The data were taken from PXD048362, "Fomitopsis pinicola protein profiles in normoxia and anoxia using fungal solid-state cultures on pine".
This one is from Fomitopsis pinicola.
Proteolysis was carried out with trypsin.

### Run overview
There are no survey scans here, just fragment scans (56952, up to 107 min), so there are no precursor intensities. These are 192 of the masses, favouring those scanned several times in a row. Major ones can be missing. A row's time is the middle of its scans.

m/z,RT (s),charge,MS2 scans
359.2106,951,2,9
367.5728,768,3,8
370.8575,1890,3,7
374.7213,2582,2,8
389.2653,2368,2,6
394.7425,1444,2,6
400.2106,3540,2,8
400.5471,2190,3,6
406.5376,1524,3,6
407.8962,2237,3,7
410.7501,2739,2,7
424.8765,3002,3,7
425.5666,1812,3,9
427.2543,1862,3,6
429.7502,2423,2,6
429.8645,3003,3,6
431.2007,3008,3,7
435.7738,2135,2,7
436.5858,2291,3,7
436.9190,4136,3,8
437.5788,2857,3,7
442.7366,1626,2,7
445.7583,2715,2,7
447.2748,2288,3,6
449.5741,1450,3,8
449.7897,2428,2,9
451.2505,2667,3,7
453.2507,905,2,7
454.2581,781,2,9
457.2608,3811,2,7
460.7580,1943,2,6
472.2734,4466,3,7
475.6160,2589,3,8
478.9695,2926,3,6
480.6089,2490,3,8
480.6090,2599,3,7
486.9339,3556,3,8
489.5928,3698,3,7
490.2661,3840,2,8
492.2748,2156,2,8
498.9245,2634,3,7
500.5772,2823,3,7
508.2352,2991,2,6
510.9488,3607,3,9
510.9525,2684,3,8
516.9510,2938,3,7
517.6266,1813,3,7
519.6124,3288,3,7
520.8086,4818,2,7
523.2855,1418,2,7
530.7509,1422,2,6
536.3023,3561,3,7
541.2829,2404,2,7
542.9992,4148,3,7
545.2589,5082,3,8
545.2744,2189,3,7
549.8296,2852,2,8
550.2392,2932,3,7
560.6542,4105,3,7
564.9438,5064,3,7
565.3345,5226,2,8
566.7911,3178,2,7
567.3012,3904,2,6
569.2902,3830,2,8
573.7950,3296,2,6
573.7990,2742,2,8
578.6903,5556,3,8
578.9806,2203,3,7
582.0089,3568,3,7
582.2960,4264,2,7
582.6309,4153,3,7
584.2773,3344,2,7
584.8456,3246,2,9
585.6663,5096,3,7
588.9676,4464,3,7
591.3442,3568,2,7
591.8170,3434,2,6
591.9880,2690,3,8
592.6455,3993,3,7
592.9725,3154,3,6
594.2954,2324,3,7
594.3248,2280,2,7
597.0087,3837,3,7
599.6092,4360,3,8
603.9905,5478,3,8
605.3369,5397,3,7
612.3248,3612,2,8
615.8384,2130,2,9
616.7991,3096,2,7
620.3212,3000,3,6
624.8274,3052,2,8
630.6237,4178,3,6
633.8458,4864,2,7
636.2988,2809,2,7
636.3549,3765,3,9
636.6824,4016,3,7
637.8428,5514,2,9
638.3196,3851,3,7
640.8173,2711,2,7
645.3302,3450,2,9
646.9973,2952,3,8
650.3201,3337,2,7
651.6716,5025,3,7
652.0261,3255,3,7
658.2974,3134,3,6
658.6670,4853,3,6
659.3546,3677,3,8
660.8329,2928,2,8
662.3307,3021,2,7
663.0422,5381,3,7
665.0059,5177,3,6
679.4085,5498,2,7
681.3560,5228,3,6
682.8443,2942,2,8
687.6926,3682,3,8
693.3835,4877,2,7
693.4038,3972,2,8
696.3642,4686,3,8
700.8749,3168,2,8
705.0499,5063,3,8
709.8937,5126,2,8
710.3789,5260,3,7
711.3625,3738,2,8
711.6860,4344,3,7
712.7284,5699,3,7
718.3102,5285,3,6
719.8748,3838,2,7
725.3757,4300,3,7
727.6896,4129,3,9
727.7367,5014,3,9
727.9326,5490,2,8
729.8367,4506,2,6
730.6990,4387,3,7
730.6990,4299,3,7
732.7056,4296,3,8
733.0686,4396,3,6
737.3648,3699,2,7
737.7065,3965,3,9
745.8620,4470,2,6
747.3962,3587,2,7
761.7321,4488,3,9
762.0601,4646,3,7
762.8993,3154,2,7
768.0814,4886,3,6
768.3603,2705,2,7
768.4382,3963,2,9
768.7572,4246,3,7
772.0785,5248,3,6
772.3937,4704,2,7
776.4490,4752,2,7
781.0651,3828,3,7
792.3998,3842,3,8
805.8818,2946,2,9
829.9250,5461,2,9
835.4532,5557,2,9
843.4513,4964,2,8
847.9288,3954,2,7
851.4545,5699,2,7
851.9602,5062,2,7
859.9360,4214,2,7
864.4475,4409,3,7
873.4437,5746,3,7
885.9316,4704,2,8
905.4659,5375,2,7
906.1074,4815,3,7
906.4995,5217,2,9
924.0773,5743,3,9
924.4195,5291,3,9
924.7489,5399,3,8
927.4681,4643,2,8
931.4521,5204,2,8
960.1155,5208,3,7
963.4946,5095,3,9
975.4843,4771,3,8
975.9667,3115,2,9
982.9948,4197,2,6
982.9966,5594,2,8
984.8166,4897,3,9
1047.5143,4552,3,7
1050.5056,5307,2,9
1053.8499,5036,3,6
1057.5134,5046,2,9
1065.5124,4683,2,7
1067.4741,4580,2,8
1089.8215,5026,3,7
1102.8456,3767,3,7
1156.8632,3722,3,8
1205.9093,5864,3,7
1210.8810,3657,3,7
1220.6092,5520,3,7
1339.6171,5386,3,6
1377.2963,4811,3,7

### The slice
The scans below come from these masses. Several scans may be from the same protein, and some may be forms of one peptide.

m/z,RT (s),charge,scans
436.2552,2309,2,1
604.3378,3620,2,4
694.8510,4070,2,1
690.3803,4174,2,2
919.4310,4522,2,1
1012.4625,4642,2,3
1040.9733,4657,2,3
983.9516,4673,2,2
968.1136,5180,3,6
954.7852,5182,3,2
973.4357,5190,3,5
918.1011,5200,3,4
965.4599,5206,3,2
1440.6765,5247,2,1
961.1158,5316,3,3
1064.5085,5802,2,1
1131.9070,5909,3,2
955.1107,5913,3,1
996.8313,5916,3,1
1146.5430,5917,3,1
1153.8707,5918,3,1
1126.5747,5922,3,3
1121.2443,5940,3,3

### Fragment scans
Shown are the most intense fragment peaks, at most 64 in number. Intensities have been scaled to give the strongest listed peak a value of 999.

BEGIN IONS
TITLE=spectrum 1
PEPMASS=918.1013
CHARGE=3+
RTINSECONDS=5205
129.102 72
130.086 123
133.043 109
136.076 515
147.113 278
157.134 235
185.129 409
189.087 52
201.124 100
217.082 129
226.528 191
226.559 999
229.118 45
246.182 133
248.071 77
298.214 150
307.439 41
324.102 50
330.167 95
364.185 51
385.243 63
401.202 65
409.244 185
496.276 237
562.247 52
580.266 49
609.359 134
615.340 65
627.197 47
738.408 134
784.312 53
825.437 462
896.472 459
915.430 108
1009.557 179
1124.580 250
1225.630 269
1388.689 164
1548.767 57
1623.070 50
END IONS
Assigned peaks:
y1-H2O 129.10
y1-NH3 130.09
imm(C(cam)) 133.04
imm(Y) 136.08
y1 147.11
a2 157.13
b2 185.13
int TS 189.09
int LS 201.12
int SE 217.08
int DL 229.12
y2 246.18
int SC(+57.02) 248.07
b3 298.21
int C(+57.02)Y 324.10
int LSE 330.17
int LSY 364.19
b4 385.24
int TDLA 401.20
y3 409.24
y4 496.28
y5 609.36
b6 615.34
y6 738.41
y7 825.44
y8 896.47
b10 915.43
y9 1009.56
y10 1124.58
y11 1225.63
y12 1388.69
Leading candidate: AILSETGGGETTSC(+57.02)YTDLASELSYVK
How sure: 0.99

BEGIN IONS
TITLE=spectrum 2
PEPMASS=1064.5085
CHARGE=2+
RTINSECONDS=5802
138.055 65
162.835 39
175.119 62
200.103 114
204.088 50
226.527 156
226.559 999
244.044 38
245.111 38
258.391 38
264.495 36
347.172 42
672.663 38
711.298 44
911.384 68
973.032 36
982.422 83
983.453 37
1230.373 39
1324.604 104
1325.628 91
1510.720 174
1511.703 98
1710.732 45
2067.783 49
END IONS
Assigned peaks:
y1 175.12
b2 200.10
b3 347.17
y6 711.30
y8 911.38
y9 982.42
y12 1324.60
Leading candidate: AQFASIWTQLAAEYGSNDR
How sure: 0.90

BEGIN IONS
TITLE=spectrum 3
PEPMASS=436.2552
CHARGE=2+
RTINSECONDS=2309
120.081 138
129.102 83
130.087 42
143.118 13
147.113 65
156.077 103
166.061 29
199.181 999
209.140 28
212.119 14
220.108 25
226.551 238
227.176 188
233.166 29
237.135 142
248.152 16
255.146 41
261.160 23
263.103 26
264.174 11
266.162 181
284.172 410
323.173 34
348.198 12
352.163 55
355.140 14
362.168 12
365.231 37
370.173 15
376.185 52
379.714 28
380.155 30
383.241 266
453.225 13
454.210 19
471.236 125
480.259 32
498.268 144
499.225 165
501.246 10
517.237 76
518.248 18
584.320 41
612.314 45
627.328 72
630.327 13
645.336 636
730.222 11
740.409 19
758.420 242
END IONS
Assigned peaks:
imm(F) 120.08
y1-H2O 129.10
y1-NH3 130.09
y1 147.11
a2 199.18
int VH-CO 209.14
b2 227.18
int LF-CO 233.17
int VH 237.14
int LF 261.16
int FD 263.10
y2-H2O 266.16
y2 284.17
y5++ 323.17
int DVH 352.16
y3-H2O 365.23
int LFD 376.19
y6++ 379.71
y3 383.24
y4-H2O 480.26
y4 498.27
y5-H2O 627.33
y5 645.34
y6-H2O 740.41
y6 758.42
Leading candidate: LLFDVHK
How sure: 0.95

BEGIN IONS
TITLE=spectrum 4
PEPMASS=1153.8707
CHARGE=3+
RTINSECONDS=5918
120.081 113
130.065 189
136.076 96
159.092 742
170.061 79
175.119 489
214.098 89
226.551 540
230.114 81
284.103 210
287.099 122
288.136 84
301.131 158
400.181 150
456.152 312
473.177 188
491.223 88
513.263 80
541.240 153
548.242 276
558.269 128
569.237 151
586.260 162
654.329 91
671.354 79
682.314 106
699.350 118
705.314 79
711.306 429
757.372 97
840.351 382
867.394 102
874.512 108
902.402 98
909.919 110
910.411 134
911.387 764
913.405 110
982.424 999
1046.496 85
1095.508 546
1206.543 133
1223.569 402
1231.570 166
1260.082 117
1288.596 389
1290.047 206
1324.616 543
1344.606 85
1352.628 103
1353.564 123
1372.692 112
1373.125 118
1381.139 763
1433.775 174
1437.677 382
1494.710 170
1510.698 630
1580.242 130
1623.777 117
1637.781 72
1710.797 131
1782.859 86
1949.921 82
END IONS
Assigned peaks: no ion series assigned
Leading candidate: not identified

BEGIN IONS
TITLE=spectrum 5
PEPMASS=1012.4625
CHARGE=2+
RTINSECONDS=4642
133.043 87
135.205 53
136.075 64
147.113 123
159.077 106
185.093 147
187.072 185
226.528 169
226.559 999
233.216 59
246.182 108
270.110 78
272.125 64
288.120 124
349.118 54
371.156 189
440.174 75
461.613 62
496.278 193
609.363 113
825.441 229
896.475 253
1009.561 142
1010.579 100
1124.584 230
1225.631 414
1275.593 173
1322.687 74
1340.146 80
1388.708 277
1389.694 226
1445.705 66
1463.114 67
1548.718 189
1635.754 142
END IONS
Against scan 1, this peptide measures about 728.37 Da lighter. Shared peaks include that scan's y4, y5, y7, y8, y9, y10, y11 and y12.
Assigned peaks:
imm(C(cam)) 133.04
imm(Y) 136.08
y1 147.11
a2 159.08
b2 187.07
y2 246.18
b3-H2O 270.11
b3 288.12
int TSC(+57.02) 349.12
b4-H2O 371.16
y4 496.28
y5 609.36
y7 825.44
y8 896.48
y9 1009.56
y10 1124.58
y11 1225.63
y12 1388.71
y13 1548.72
y14 1635.75
Leading candidate: GETTSC(+57.02)YTDLASELSYVK
How sure: 0.99

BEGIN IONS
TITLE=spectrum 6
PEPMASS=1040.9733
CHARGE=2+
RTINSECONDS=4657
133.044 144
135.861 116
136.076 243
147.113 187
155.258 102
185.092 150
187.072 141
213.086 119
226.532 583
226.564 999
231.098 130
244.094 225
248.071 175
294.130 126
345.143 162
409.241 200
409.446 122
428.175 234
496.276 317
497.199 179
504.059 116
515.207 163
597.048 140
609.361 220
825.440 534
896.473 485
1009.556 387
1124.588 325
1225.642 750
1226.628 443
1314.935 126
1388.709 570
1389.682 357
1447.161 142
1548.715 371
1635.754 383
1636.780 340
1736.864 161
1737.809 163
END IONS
Compared with scan 5, the neutral mass is about 57.02 Da heavier. Recurring here: that scan's y7, y8, y9, y10, y11, y12, y13 and y14. Moved by the same mass: scan 5's b2 to 244.09 (b3 here), b3 to 345.14 (b4 here).
Assigned peaks:
imm(C(cam)) 133.04
imm(Y) 136.08
y1 147.11
int GE 187.07
int ET-H2O 213.09
int ET 231.10
b3 244.09
int SC(+57.02) 248.07
b4 345.14
y3 409.24
b5-H2O 428.18
y4 496.28
b6-H2O 515.21
y5 609.36
y7 825.44
y8 896.47
y9 1009.56
y10 1124.59
y11 1225.64
y12 1388.71
y13 1548.72
y14 1635.75
Leading candidate: GGETTSC(+57.02)YTDLASELSYVK
How sure: 0.99

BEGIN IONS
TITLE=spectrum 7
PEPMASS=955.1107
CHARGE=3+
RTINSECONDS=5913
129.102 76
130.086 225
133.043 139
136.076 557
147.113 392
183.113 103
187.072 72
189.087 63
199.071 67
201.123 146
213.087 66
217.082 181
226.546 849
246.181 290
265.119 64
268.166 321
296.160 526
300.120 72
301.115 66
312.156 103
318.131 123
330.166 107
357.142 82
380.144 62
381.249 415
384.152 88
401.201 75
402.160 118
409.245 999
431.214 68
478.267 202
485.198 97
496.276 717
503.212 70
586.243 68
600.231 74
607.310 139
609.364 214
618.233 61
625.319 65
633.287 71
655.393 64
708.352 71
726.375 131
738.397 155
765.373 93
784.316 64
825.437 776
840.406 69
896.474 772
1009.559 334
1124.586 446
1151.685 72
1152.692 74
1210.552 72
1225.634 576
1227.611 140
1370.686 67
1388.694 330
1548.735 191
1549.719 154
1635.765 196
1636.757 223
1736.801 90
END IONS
Against scan 1, the neutral mass is about 111.03 Da heavier. Recurring here: that scan's y5, y6, y7, y8, y9, y10, y11 and y12. Moved by the same mass: scan 1's b2 to 296.16 (b3 here), b3 to 409.25 (b4 here), b4 to 496.28 (b5 here), b6 to 726.38 (b7 here).
Assigned peaks:
y1-H2O 129.10
y1-NH3 130.09
imm(C(cam)) 133.04
imm(Y) 136.08
y1 147.11
int LS-H2O 183.11
int GE 187.07
int TS 189.09
int SE-H2O 199.07
int LS 201.12
int SE 217.08
y2 246.18
int YT 265.12
a3 268.17
b3 296.16
int SET-H2O 300.12
int GGGE 301.12
int LSE-H2O 312.16
int SET 318.13
int LSE 330.17
int YTD 380.14
a4 381.25
int TDLA 401.20
b4 409.25
int LSET 431.21
b5-H2O 478.27
b5 496.28
b6-H2O 607.31
y5 609.36
b6 625.32
b7-H2O 708.35
b7 726.38
y6 738.40
b8-H2O 765.37
y7 825.44
b9 840.41
y8 896.47
y9 1009.56
y10 1124.59
b13-H2O 1210.55
y11 1225.63
y12-H2O 1370.69
y12 1388.69
y13 1548.74
y14 1635.77
y14 M+1 1636.76
y15 1736.80
Leading candidate: (-17.03)-QAILSETGGGETTSC(+57.02)YTDLASELSYVK
How sure: 0.99

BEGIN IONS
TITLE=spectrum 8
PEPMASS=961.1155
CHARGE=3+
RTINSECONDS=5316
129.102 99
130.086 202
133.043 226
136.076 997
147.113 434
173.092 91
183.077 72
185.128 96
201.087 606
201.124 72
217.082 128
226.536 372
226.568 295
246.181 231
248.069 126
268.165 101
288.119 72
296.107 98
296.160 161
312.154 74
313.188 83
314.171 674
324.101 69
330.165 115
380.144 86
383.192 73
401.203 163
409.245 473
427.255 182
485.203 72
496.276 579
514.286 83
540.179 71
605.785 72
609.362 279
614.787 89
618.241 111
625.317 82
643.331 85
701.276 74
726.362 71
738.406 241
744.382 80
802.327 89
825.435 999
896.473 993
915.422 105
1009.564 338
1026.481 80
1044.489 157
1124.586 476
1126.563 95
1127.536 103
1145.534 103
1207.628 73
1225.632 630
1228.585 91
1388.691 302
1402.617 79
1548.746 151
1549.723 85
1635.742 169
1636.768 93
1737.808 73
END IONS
Relative to scan 7, the neutral mass is about 18.01 Da heavier. Shared peaks include that scan's y6, y7, y8, y9, y10, y11, y12 and y14. Shifted by that mass: scan 7's b3 to 314.17, b4 to 427.26, b5 to 514.29, b6 to 643.33, b7 to 744.38.
Assigned peaks:
y1-H2O 129.10
y1-NH3 130.09
imm(C(cam)) 133.04
imm(Y) 136.08
y1 147.11
a2 173.09
b2-H2O 183.08
int AI 185.13
b2 201.09
int LS 201.12
int SE 217.08
y2 246.18
int SC(+57.02) 248.07
int ETG 288.12
int C(+57.02)Y-CO 296.11
b3-H2O 296.16
int LSE-H2O 312.15
b3 314.17
int C(+57.02)Y 324.10
int LSE 330.17
int YTD 380.14
int TDLA 401.20
y3 409.25
b4 427.26
y4 496.28
b5 514.29
int C(+57.02)YTD 540.18
y5 609.36
b6-H2O 625.32
b6 643.33
b7-H2O 726.36
y6 738.41
b7 744.38
y7 825.44
y8 896.47
y9 1009.56
b11-H2O 1026.48
b11 1044.49
y10 1124.59
b12 1145.53
y11-H2O 1207.63
y11 1225.63
y12 1388.69
y14 1635.74
Leading candidate: Q(+0.98)AILSETGGGETTSC(+57.02)YTDLASELSYVK
How sure: 0.98

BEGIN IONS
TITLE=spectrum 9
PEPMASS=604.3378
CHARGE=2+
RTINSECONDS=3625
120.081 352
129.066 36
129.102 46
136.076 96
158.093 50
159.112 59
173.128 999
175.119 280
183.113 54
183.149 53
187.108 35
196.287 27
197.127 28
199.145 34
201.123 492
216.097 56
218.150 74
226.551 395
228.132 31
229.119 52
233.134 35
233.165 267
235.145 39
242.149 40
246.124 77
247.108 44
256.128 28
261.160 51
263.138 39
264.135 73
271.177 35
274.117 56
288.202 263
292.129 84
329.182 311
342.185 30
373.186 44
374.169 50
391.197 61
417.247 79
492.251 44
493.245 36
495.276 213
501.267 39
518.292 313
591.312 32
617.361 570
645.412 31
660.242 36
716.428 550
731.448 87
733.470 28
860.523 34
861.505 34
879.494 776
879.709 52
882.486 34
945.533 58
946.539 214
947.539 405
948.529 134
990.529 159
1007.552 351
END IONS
Assigned peaks:
imm(Y) 136.08
y1-NH3 158.09
a2 173.13
y1 175.12
b2-H2O 183.11
int VV 199.15
b2 201.12
int YV-CO 235.15
int LQ 242.15
int YV 263.14
int QY-CO 264.14
y2-NH3 271.18
y2 288.20
int QY 292.13
b3 329.18
int QYV 391.20
y3 417.25
y8-H2O++ 495.28
y4-NH3 501.27
y4 518.29
b5 591.31
y5 617.36
y6 716.43
y7 879.49
y8-NH3 990.53
y8 1007.55
Leading candidate: SLQYVVTELR
How sure: 0.99

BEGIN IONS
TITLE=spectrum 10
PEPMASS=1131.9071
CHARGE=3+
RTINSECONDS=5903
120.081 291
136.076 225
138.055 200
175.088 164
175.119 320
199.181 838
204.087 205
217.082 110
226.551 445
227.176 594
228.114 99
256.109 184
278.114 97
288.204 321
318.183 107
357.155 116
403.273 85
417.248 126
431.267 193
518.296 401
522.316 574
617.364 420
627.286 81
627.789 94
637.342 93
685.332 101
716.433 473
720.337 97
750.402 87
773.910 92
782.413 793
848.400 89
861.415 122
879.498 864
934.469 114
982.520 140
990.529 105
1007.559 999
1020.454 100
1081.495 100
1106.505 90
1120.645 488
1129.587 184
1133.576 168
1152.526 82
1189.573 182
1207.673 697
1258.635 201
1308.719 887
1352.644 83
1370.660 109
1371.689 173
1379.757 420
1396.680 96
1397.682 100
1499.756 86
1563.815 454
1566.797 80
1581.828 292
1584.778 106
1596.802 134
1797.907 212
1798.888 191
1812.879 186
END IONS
Relative to scan 9, the neutral mass is about 2186.04 Da heavier. Recurring here: scan 9's y1, y2, y3, y4, y5, y6, y7 and y8.
Assigned peaks:
imm(F) 120.08
imm(Y) 136.08
y1 175.12
a2 199.18
int SE 217.08
b2 227.18
y2 288.20
int IFG 318.18
a4 403.27
y3 417.25
b4 431.27
y4 518.30
y5 617.36
y6 716.43
y13-H2O++ 782.41
y7 879.50
b8 934.47
y8-NH3 990.53
y8 1007.56
y9 1120.65
y10 1207.67
y11 1308.72
y12 1379.76
y13-H2O 1563.82
y13 1581.83
b14 1596.80
y15 1797.91
b16 1812.88
Leading candidate: IIFGLM(+15.99)NEPHDLTVSEW(+15.99)ATSLQYVVTELR
How sure: 0.90

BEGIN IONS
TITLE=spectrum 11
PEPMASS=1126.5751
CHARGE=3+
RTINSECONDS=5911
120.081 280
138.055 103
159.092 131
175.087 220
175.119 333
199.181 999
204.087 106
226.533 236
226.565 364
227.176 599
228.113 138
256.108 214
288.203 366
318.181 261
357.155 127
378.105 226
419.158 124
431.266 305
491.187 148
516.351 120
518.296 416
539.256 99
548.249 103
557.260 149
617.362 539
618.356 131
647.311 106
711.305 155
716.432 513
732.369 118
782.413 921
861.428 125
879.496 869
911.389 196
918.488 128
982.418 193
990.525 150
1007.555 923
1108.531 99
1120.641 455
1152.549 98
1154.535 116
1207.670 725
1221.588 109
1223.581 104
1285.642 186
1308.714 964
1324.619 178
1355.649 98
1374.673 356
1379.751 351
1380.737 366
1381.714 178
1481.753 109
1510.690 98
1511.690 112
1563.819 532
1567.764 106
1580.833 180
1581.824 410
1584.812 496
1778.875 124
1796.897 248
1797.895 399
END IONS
Compared with scan 10, the neutral mass is about 16.00 Da lighter. Shared peaks include scan 10's y7, y8, y9, y10, y11, y12, y13 and y15. Shifted by that mass: that scan's b8 to 918.49, b14 to 1580.83, b16 to 1796.90.
Assigned peaks:
imm(F) 120.08
imm(W) 159.09
y1 175.12
a2 199.18
b2 227.18
y2 288.20
int IFG 318.18
int SEW(+15.99) 419.16
b4 431.27
y4 518.30
y5 617.36
y6 716.43
b13-H2O++ 732.37
y13-H2O++ 782.41
y7 879.50
b8 918.49
y8-NH3 990.53
y8 1007.56
y9 1120.64
y10 1207.67
y11 1308.71
y12 1379.75
b13 1481.75
y13-H2O 1563.82
y27-NH3++ 1567.76
b14 1580.83
y13 1581.82
b16-H2O 1778.88
b16 1796.90
y15 1797.90
Leading candidate: IIFGLMNEPHDLTVSEW(+15.99)ATSLQYVVTELR
How sure: 0.99

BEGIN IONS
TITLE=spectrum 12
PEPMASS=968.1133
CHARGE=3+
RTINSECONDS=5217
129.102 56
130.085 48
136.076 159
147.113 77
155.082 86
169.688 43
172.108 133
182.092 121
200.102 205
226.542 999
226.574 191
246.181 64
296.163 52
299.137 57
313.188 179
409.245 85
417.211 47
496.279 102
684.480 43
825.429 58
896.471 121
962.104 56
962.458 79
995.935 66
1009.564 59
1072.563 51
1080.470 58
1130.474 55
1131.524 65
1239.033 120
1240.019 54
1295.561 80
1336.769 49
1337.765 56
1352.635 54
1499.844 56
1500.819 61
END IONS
Assigned peaks:
y1-H2O 129.10
y1-NH3 130.09
imm(Y) 136.08
y1 147.11
a2 172.11
b2-H2O 182.09
b2 200.10
y2 246.18
b3-NH3 296.16
b3 313.19
y3 409.25
y4 496.28
y7 825.43
y8 896.47
p-H2O+++ 962.10
y9 1009.56
y20++ 1080.47
y23++ 1239.03
y24++ 1295.56
Leading candidate: QAILSETGGGETTSC(+57.02)YTDLASELSYVK and a sodium ion in place of a proton (+21.982 Da), position not fixed by the fragments
How sure: 0.40

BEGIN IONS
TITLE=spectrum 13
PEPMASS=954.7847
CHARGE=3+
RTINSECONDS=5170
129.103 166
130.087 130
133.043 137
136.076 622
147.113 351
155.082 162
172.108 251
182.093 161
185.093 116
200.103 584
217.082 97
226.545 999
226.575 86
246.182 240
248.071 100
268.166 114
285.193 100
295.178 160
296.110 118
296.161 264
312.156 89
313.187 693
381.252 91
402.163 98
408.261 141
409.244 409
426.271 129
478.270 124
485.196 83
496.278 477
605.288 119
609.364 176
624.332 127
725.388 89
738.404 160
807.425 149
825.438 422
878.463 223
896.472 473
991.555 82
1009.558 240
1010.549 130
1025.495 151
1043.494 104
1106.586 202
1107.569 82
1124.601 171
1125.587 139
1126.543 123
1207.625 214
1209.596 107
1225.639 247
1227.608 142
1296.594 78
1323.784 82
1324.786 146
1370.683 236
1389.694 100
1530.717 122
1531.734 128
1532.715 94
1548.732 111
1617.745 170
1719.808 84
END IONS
Assigned peaks:
y1-H2O 129.10
y1-NH3 130.09
imm(C(cam)) 133.04
imm(Y) 136.08
y1 147.11
a2 172.11
b2-H2O 182.09
b2 200.10
int SE 217.08
y2 246.18
int SC(+57.02) 248.07
a3 285.19
b3-H2O 295.18
b3-NH3 296.16
int T(-18.01)DL 312.16
b3 313.19
b4-H2O 408.26
y3 409.24
b4 426.27
y4-H2O 478.27
y4 496.28
y5 609.36
b6-H2O 624.33
b7-H2O 725.39
y6 738.40
y7-H2O 807.43
y7 825.44
y8-H2O 878.46
y8 896.47
y9-H2O 991.56
y9 1009.56
b11-H2O 1025.50
b11 1043.49
b12-H2O 1126.54
y11 1207.63
y12 1370.68
y13 1530.72
y14 1617.75
Leading candidate: QAILSETGGGETTSC(+57.02)YT(-18.01)DLASELSYVK
How sure: 0.45
Runners-up: QAILSETGGGETTSC(+57.02)YTD(-18.01)LASELSYVK [0.25]; QAILSETGGGETTS(-18.01)C(+57.02)YTDLASELSYVK [0.10]
Localization is not certain.

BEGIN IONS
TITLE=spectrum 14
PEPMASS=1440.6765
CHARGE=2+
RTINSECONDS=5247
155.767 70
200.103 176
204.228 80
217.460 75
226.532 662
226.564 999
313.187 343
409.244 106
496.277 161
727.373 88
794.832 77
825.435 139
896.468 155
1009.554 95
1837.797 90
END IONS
Against scan 8, this peptide measures about 0.99 Da lighter. Recurring here: scan 8's y3, y4, y7, y8 and y9. Shifted by that mass: that scan's b2 to 200.10, b3 to 313.19.
Assigned peaks:
b2 200.10
b3 313.19
y3 409.24
y4 496.28
y7 825.44
y8 896.47
y9 1009.55
Leading candidate: QAILSETGGGETTSC(+57.02)YTDLASELSYVK
How sure: 0.90

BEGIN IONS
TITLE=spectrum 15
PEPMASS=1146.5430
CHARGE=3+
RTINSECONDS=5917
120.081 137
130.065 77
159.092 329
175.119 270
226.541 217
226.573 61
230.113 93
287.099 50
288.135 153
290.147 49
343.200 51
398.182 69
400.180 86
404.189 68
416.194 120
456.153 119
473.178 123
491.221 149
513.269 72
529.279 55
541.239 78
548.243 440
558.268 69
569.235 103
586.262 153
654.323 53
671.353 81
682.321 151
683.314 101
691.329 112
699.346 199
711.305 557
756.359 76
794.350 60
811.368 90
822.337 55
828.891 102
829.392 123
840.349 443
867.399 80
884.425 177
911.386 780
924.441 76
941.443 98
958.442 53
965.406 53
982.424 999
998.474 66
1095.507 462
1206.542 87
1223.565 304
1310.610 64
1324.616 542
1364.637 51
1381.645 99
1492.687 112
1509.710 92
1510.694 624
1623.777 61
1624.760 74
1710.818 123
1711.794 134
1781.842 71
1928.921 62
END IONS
Against scan 2, this peptide measures about 1309.60 Da heavier. The peaks in common include that scan's y1, y6, y8, y9 and y12. Shifted by that mass: scan 2's b2 to 1509.71 (b15 here).
Assigned peaks:
imm(F) 120.08
imm(W) 159.09
y1 175.12
int TQ 230.11
int NGD 287.10
int WT 288.14
y2 290.15
int TQL 343.20
int WTQ-H2O 398.18
int NGDI 400.18
y3 404.19
int WTQ 416.19
b4-NH3 456.15
b4 473.18
y4 491.22
int IWTQ 529.28
y5 548.24
a5 558.27
b5-NH3 569.24
b5 586.26
a6 671.35
b6-NH3 682.32
b6 699.35
y6 711.31
y7-H2O 822.34
y7 840.35
b8-NH3 867.40
b8 884.43
y8 911.39
b9 941.44
y9-NH3 965.41
y9 982.42
b10 998.47
y11-NH3 1206.54
y11 1223.57
b13 1310.61
y12 1324.62
b14 1381.65
b15-NH3 1492.69
b15 1509.71
y13 1510.69
y14 1623.78
y15 1710.82
y16 1781.84
y17 1928.92
Leading candidate: WNGDIIGQGGPTNAQFASIWTQLAAEYGSNDR
How sure: 0.99

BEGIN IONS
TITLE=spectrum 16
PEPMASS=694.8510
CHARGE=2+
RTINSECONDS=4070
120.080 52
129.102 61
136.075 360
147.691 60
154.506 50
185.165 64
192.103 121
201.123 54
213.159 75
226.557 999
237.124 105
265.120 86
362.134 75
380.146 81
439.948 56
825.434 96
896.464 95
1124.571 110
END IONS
Against scan 5, the neutral mass is about 635.22 Da lighter. Recurring here: that scan's y7, y8 and y10.
Assigned peaks:
y1-H2O 129.10
imm(Y) 136.08
a2 237.12
b2 265.12
b3-H2O 362.13
b3 380.15
y7 825.43
y8 896.46
y10 1124.57
Leading candidate: YTDLASELSYVK
How sure: 0.90

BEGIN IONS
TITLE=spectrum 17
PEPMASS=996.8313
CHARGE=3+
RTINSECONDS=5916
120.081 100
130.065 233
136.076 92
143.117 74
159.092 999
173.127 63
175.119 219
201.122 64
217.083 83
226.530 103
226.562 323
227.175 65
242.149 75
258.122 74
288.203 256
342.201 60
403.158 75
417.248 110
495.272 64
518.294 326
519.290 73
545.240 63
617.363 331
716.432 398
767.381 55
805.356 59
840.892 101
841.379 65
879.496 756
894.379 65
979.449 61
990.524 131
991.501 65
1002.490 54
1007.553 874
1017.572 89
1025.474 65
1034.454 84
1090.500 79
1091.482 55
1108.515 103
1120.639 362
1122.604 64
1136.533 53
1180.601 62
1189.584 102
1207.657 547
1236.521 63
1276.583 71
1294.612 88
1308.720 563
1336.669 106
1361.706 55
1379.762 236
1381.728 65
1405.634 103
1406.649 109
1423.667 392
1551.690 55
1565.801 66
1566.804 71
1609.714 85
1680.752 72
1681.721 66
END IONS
Compared with scan 9, this peptide measures about 1780.81 Da heavier. The peaks in common include scan 9's y1, y2, y3, y4, y5, y6, y7 and y8.
Assigned peaks:
imm(Y) 136.08
a2 143.12
imm(W) 159.09
int TV-CO 173.13
y1 175.12
int TV 201.12
int SE 217.08
int LQ 242.15
int WA 258.12
y2 288.20
y3 417.25
y8-H2O++ 495.27
y4 518.29
b5 545.24
y5 617.36
y6 716.43
b15++ 840.89
y7 879.50
b8 894.38
y8-NH3 990.52
y8 1007.55
b10-H2O 1090.50
b10-NH3 1091.48
b10 1108.52
y9 1120.64
b12 1294.61
y11 1308.72
y12 1379.76
b13-H2O 1405.63
b13-H2O M+1 1406.65
b13 1423.67
Leading candidate: GLMNEPHDLTVSEWATSLQYVVTELR
How sure: 0.99

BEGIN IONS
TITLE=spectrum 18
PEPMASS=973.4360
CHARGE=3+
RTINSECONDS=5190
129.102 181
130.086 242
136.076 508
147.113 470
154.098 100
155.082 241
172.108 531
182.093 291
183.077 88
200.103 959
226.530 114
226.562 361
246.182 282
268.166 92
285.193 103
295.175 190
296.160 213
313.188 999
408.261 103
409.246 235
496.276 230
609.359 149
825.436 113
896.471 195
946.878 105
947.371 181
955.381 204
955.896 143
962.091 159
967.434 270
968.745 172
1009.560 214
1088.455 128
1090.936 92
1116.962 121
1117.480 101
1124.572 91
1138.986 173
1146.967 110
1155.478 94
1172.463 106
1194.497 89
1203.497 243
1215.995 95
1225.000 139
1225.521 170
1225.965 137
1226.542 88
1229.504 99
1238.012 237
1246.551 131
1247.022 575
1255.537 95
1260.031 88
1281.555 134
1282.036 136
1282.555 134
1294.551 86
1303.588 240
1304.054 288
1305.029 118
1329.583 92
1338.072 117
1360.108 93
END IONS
Relative to scan 14, the neutral mass is about 37.95 Da heavier. Recurring here: scan 14's b2, b3, y3, y4, y7, y8 and y9.
Assigned peaks:
y1-H2O 129.10
y1-NH3 130.09
imm(Y) 136.08
y1 147.11
a2 172.11
b2-H2O 182.09
b2-NH3 183.08
b2 200.10
y2 246.18
a3 285.19
b3-H2O 295.18
b3-NH3 296.16
b3 313.19
b4-H2O 408.26
y3 409.25
y4 496.28
y5 609.36
y7 825.44
y8 896.47
p-H2O+++ 967.43
y9 1009.56
y20++ 1088.46
y10 1124.57
y21++ 1138.99
y22-H2O++ 1194.50
y22++ 1203.50
y23-H2O++ 1238.01
y23++ 1247.02
y24-H2O++ 1294.55
y25++ 1360.11
Leading candidate: QAILSETGGGETTSC(+57.02)YTDLASELSYVK plus a calcium ion in place of two protons (+37.947 Da), site not determined
How sure: 0.90

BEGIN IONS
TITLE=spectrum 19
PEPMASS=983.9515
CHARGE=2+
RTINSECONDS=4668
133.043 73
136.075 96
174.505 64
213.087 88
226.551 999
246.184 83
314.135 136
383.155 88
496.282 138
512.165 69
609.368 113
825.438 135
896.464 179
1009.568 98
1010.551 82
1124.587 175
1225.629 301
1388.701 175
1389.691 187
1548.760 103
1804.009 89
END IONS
Against scan 5, this peptide measures about 57.02 Da lighter. Shared peaks include that scan's y4, y5, y7, y8, y9, y10, y11 and y12.
Assigned peaks:
imm(C(cam)) 133.04
imm(Y) 136.08
b2-H2O 213.09
y2 246.18
b3-H2O 314.14
y4 496.28
y5 609.37
y7 825.44
y8 896.46
y9 1009.57
y10 1124.59
y11 1225.63
y12 1388.70
Leading candidate: ETTSC(+57.02)YTDLASELSYVK
How sure: 0.99

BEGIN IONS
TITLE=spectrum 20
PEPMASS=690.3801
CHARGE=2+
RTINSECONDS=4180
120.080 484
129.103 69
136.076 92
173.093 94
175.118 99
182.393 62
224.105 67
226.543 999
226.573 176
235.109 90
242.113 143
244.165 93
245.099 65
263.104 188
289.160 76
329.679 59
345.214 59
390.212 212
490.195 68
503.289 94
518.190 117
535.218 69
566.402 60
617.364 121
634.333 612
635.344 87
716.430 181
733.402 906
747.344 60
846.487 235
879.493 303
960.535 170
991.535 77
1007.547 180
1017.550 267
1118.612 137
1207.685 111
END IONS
Against scan 9, the neutral mass is about 172.08 Da heavier. Recurring here: scan 9's y1, y5, y6, y7 and y8.
Assigned peaks:
imm(Y) 136.08
b2 173.09
y1 175.12
b3-H2O 242.11
y5 617.36
y6 716.43
y7 879.49
y8 1007.55
y10 1207.69
Leading candidate: ATSLQYVVTELR
How sure: 0.99

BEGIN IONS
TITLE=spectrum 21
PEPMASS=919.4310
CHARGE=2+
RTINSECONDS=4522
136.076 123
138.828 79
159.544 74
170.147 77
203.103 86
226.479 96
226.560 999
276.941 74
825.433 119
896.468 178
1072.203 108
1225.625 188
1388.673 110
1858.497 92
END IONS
Against scan 19, the neutral mass is about 129.04 Da lighter. The peaks in common include scan 19's y7, y8, y11 and y12.
Assigned peaks:
imm(Y) 136.08
b2 203.10
y7 825.43
y8 896.47
y11 1225.63
y12 1388.67
Leading candidate: TTSC(+57.02)YTDLASELSYVK
How sure: 0.90

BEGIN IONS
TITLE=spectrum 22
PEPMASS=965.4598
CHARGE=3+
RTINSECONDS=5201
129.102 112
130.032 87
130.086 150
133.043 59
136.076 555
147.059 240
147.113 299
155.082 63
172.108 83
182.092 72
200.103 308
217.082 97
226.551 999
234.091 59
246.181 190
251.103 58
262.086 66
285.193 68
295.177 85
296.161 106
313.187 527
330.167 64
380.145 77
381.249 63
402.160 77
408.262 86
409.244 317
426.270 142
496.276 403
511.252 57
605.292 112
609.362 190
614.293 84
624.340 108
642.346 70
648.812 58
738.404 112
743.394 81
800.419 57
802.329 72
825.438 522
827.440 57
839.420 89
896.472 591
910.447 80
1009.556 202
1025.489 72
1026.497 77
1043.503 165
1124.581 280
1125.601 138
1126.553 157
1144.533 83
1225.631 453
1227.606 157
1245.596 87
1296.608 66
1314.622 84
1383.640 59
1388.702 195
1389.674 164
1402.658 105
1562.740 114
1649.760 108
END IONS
Assigned peaks: no ion series assigned
Leading candidate: no peptide assigned

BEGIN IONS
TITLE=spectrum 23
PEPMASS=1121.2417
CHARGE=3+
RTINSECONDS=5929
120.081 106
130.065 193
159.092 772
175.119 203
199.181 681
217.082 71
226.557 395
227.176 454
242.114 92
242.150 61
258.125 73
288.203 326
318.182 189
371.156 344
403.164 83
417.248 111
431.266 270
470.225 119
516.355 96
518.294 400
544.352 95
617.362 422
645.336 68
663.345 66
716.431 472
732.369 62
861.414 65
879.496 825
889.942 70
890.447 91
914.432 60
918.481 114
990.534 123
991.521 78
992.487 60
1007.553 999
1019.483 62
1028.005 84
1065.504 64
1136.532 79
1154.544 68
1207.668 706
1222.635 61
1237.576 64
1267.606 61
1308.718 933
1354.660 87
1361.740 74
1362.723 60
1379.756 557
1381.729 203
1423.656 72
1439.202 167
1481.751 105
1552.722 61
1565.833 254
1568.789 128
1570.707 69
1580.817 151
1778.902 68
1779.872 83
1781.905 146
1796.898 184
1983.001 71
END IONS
Relative to scan 11, the neutral mass is about 16.00 Da lighter. Recurring here: that scan's y4, y5, y6, y7, y8, y10, y11 and y12. Shifted by that mass: scan 11's y13 to 1565.83, y15 to 1781.91.
Assigned peaks:
imm(F) 120.08
imm(W) 159.09
y1 175.12
a2 199.18
int SE 217.08
b2 227.18
int LQ 242.15
int WA 258.13
y2 288.20
int IFG 318.18
int SEW 403.16
y3 417.25
b4 431.27
a5 516.36
y4 518.29
b5 544.35
y5 617.36
int PHDLTV 663.35
y6 716.43
b13-H2O++ 732.37
y7 879.50
b16-H2O++ 889.94
b16-H2O++ M+1 890.45
b8 918.48
y8-NH3 990.53
y17++ 991.52
y8 1007.55
y10 1207.67
y21++ 1222.64
b11 1267.61
y11 1308.72
y12-H2O 1361.74
y12-NH3 1362.72
y12 1379.76
b13 1481.75
y13 1565.83
b14 1580.82
b16-NH3 1779.87
y15 1781.91
b16 1796.90
Leading candidate: IIFGLMNEPHDLTVSEWATSLQYVVTELR
How sure: 0.99

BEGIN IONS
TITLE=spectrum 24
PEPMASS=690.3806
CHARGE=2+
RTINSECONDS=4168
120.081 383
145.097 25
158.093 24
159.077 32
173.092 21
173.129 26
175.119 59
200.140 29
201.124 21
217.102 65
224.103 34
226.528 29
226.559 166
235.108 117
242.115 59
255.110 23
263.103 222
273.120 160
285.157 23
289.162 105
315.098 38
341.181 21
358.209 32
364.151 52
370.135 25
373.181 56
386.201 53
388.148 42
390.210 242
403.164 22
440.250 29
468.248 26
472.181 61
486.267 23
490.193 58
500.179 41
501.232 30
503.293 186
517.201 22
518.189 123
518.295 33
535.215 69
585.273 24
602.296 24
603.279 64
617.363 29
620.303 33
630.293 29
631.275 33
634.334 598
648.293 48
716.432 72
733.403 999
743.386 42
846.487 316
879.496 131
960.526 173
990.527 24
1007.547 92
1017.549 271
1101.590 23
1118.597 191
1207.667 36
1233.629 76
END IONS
Same precursor as scan 20 and at about the same time. Shared peaks include scan 20's b2, y1, y5, y6, y7, y8 and y10.
Assigned peaks:
a2 145.10
y1-NH3 158.09
b2 173.09
y1 175.12
b3-H2O 242.12
y7++ 440.25
y4 518.30
y5 617.36
y6 716.43
y7 879.50
y8-NH3 990.53
y8 1007.55
y10 1207.67
Leading candidate: ATSLQYVVTELR
How sure: 0.90

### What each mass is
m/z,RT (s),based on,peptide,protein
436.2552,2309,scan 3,LLFDVHK,cellulase (S8EE09)
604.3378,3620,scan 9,SLQYVVTELR,cellulase (S8EE09)
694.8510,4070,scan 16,YTDLASELSYVK,cellulase (S8EE09)
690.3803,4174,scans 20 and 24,ATSLQYVVTELR,cellulase (S8EE09)
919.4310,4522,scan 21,TTSC(+57.02)YTDLASELSYVK,cellulase (S8EE09)
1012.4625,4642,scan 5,GETTSC(+57.02)YTDLASELSYVK,cellulase (S8EE09)
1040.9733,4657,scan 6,GGETTSC(+57.02)YTDLASELSYVK,cellulase (S8EE09)
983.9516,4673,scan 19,ETTSC(+57.02)YTDLASELSYVK,cellulase (S8EE09)
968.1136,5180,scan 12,"QAILSETGGGETTSC(+57.02)YTDLASELSYVK and a sodium ion in place of a proton (+21.982 Da), position not fixed by the fragments (only a guess)","cellulase (S8EE09), if the peptide is right"
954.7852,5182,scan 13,QAILSETGGGETTSC(+57.02)YT(-18.01)DLASELSYVK (only a guess),"cellulase (S8EE09), if the peptide is right"
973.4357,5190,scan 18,QAILSETGGGETTSC(+57.02)YTDLASELSYVK with a calcium ion in place of two protons (+37.947 Da); the site is not settled,cellulase (S8EE09)
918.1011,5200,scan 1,AILSETGGGETTSC(+57.02)YTDLASELSYVK,cellulase (S8EE09)
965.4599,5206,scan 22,unknown,-
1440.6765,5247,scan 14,QAILSETGGGETTSC(+57.02)YTDLASELSYVK,cellulase (S8EE09)
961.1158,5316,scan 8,Q(+0.98)AILSETGGGETTSC(+57.02)YTDLASELSYVK,cellulase (S8EE09)
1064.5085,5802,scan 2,AQFASIWTQLAAEYGSNDR,cellulase (S8EE09)
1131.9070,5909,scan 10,IIFGLM(+15.99)NEPHDLTVSEW(+15.99)ATSLQYVVTELR,cellulase (S8EE09)
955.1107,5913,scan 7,(-17.03)-QAILSETGGGETTSC(+57.02)YTDLASELSYVK,cellulase (S8EE09)
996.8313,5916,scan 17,GLMNEPHDLTVSEWATSLQYVVTELR,cellulase (S8EE09)
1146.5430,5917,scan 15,WNGDIIGQGGPTNAQFASIWTQLAAEYGSNDR,cellulase (S8EE09)
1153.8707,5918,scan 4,unknown,-
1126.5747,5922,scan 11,IIFGLMNEPHDLTVSEW(+15.99)ATSLQYVVTELR,cellulase (S8EE09)
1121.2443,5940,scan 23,IIFGLMNEPHDLTVSEWATSLQYVVTELR,cellulase (S8EE09)

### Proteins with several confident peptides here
- Scans 1, 2, 3, 5, 6, 7, 8, 9, 10, 11, 14, 15, 16, 17, 18, 19, 20, 21, 23 and 24: 14 peptides of cellulase (FOMPIDRAFT_100175, S8EE09, Fomitopsis schrenkii). These scans cover residues 120-180, 222-228 and 263-289 of its 335 residues. Scans 12 and 13 may belong here too.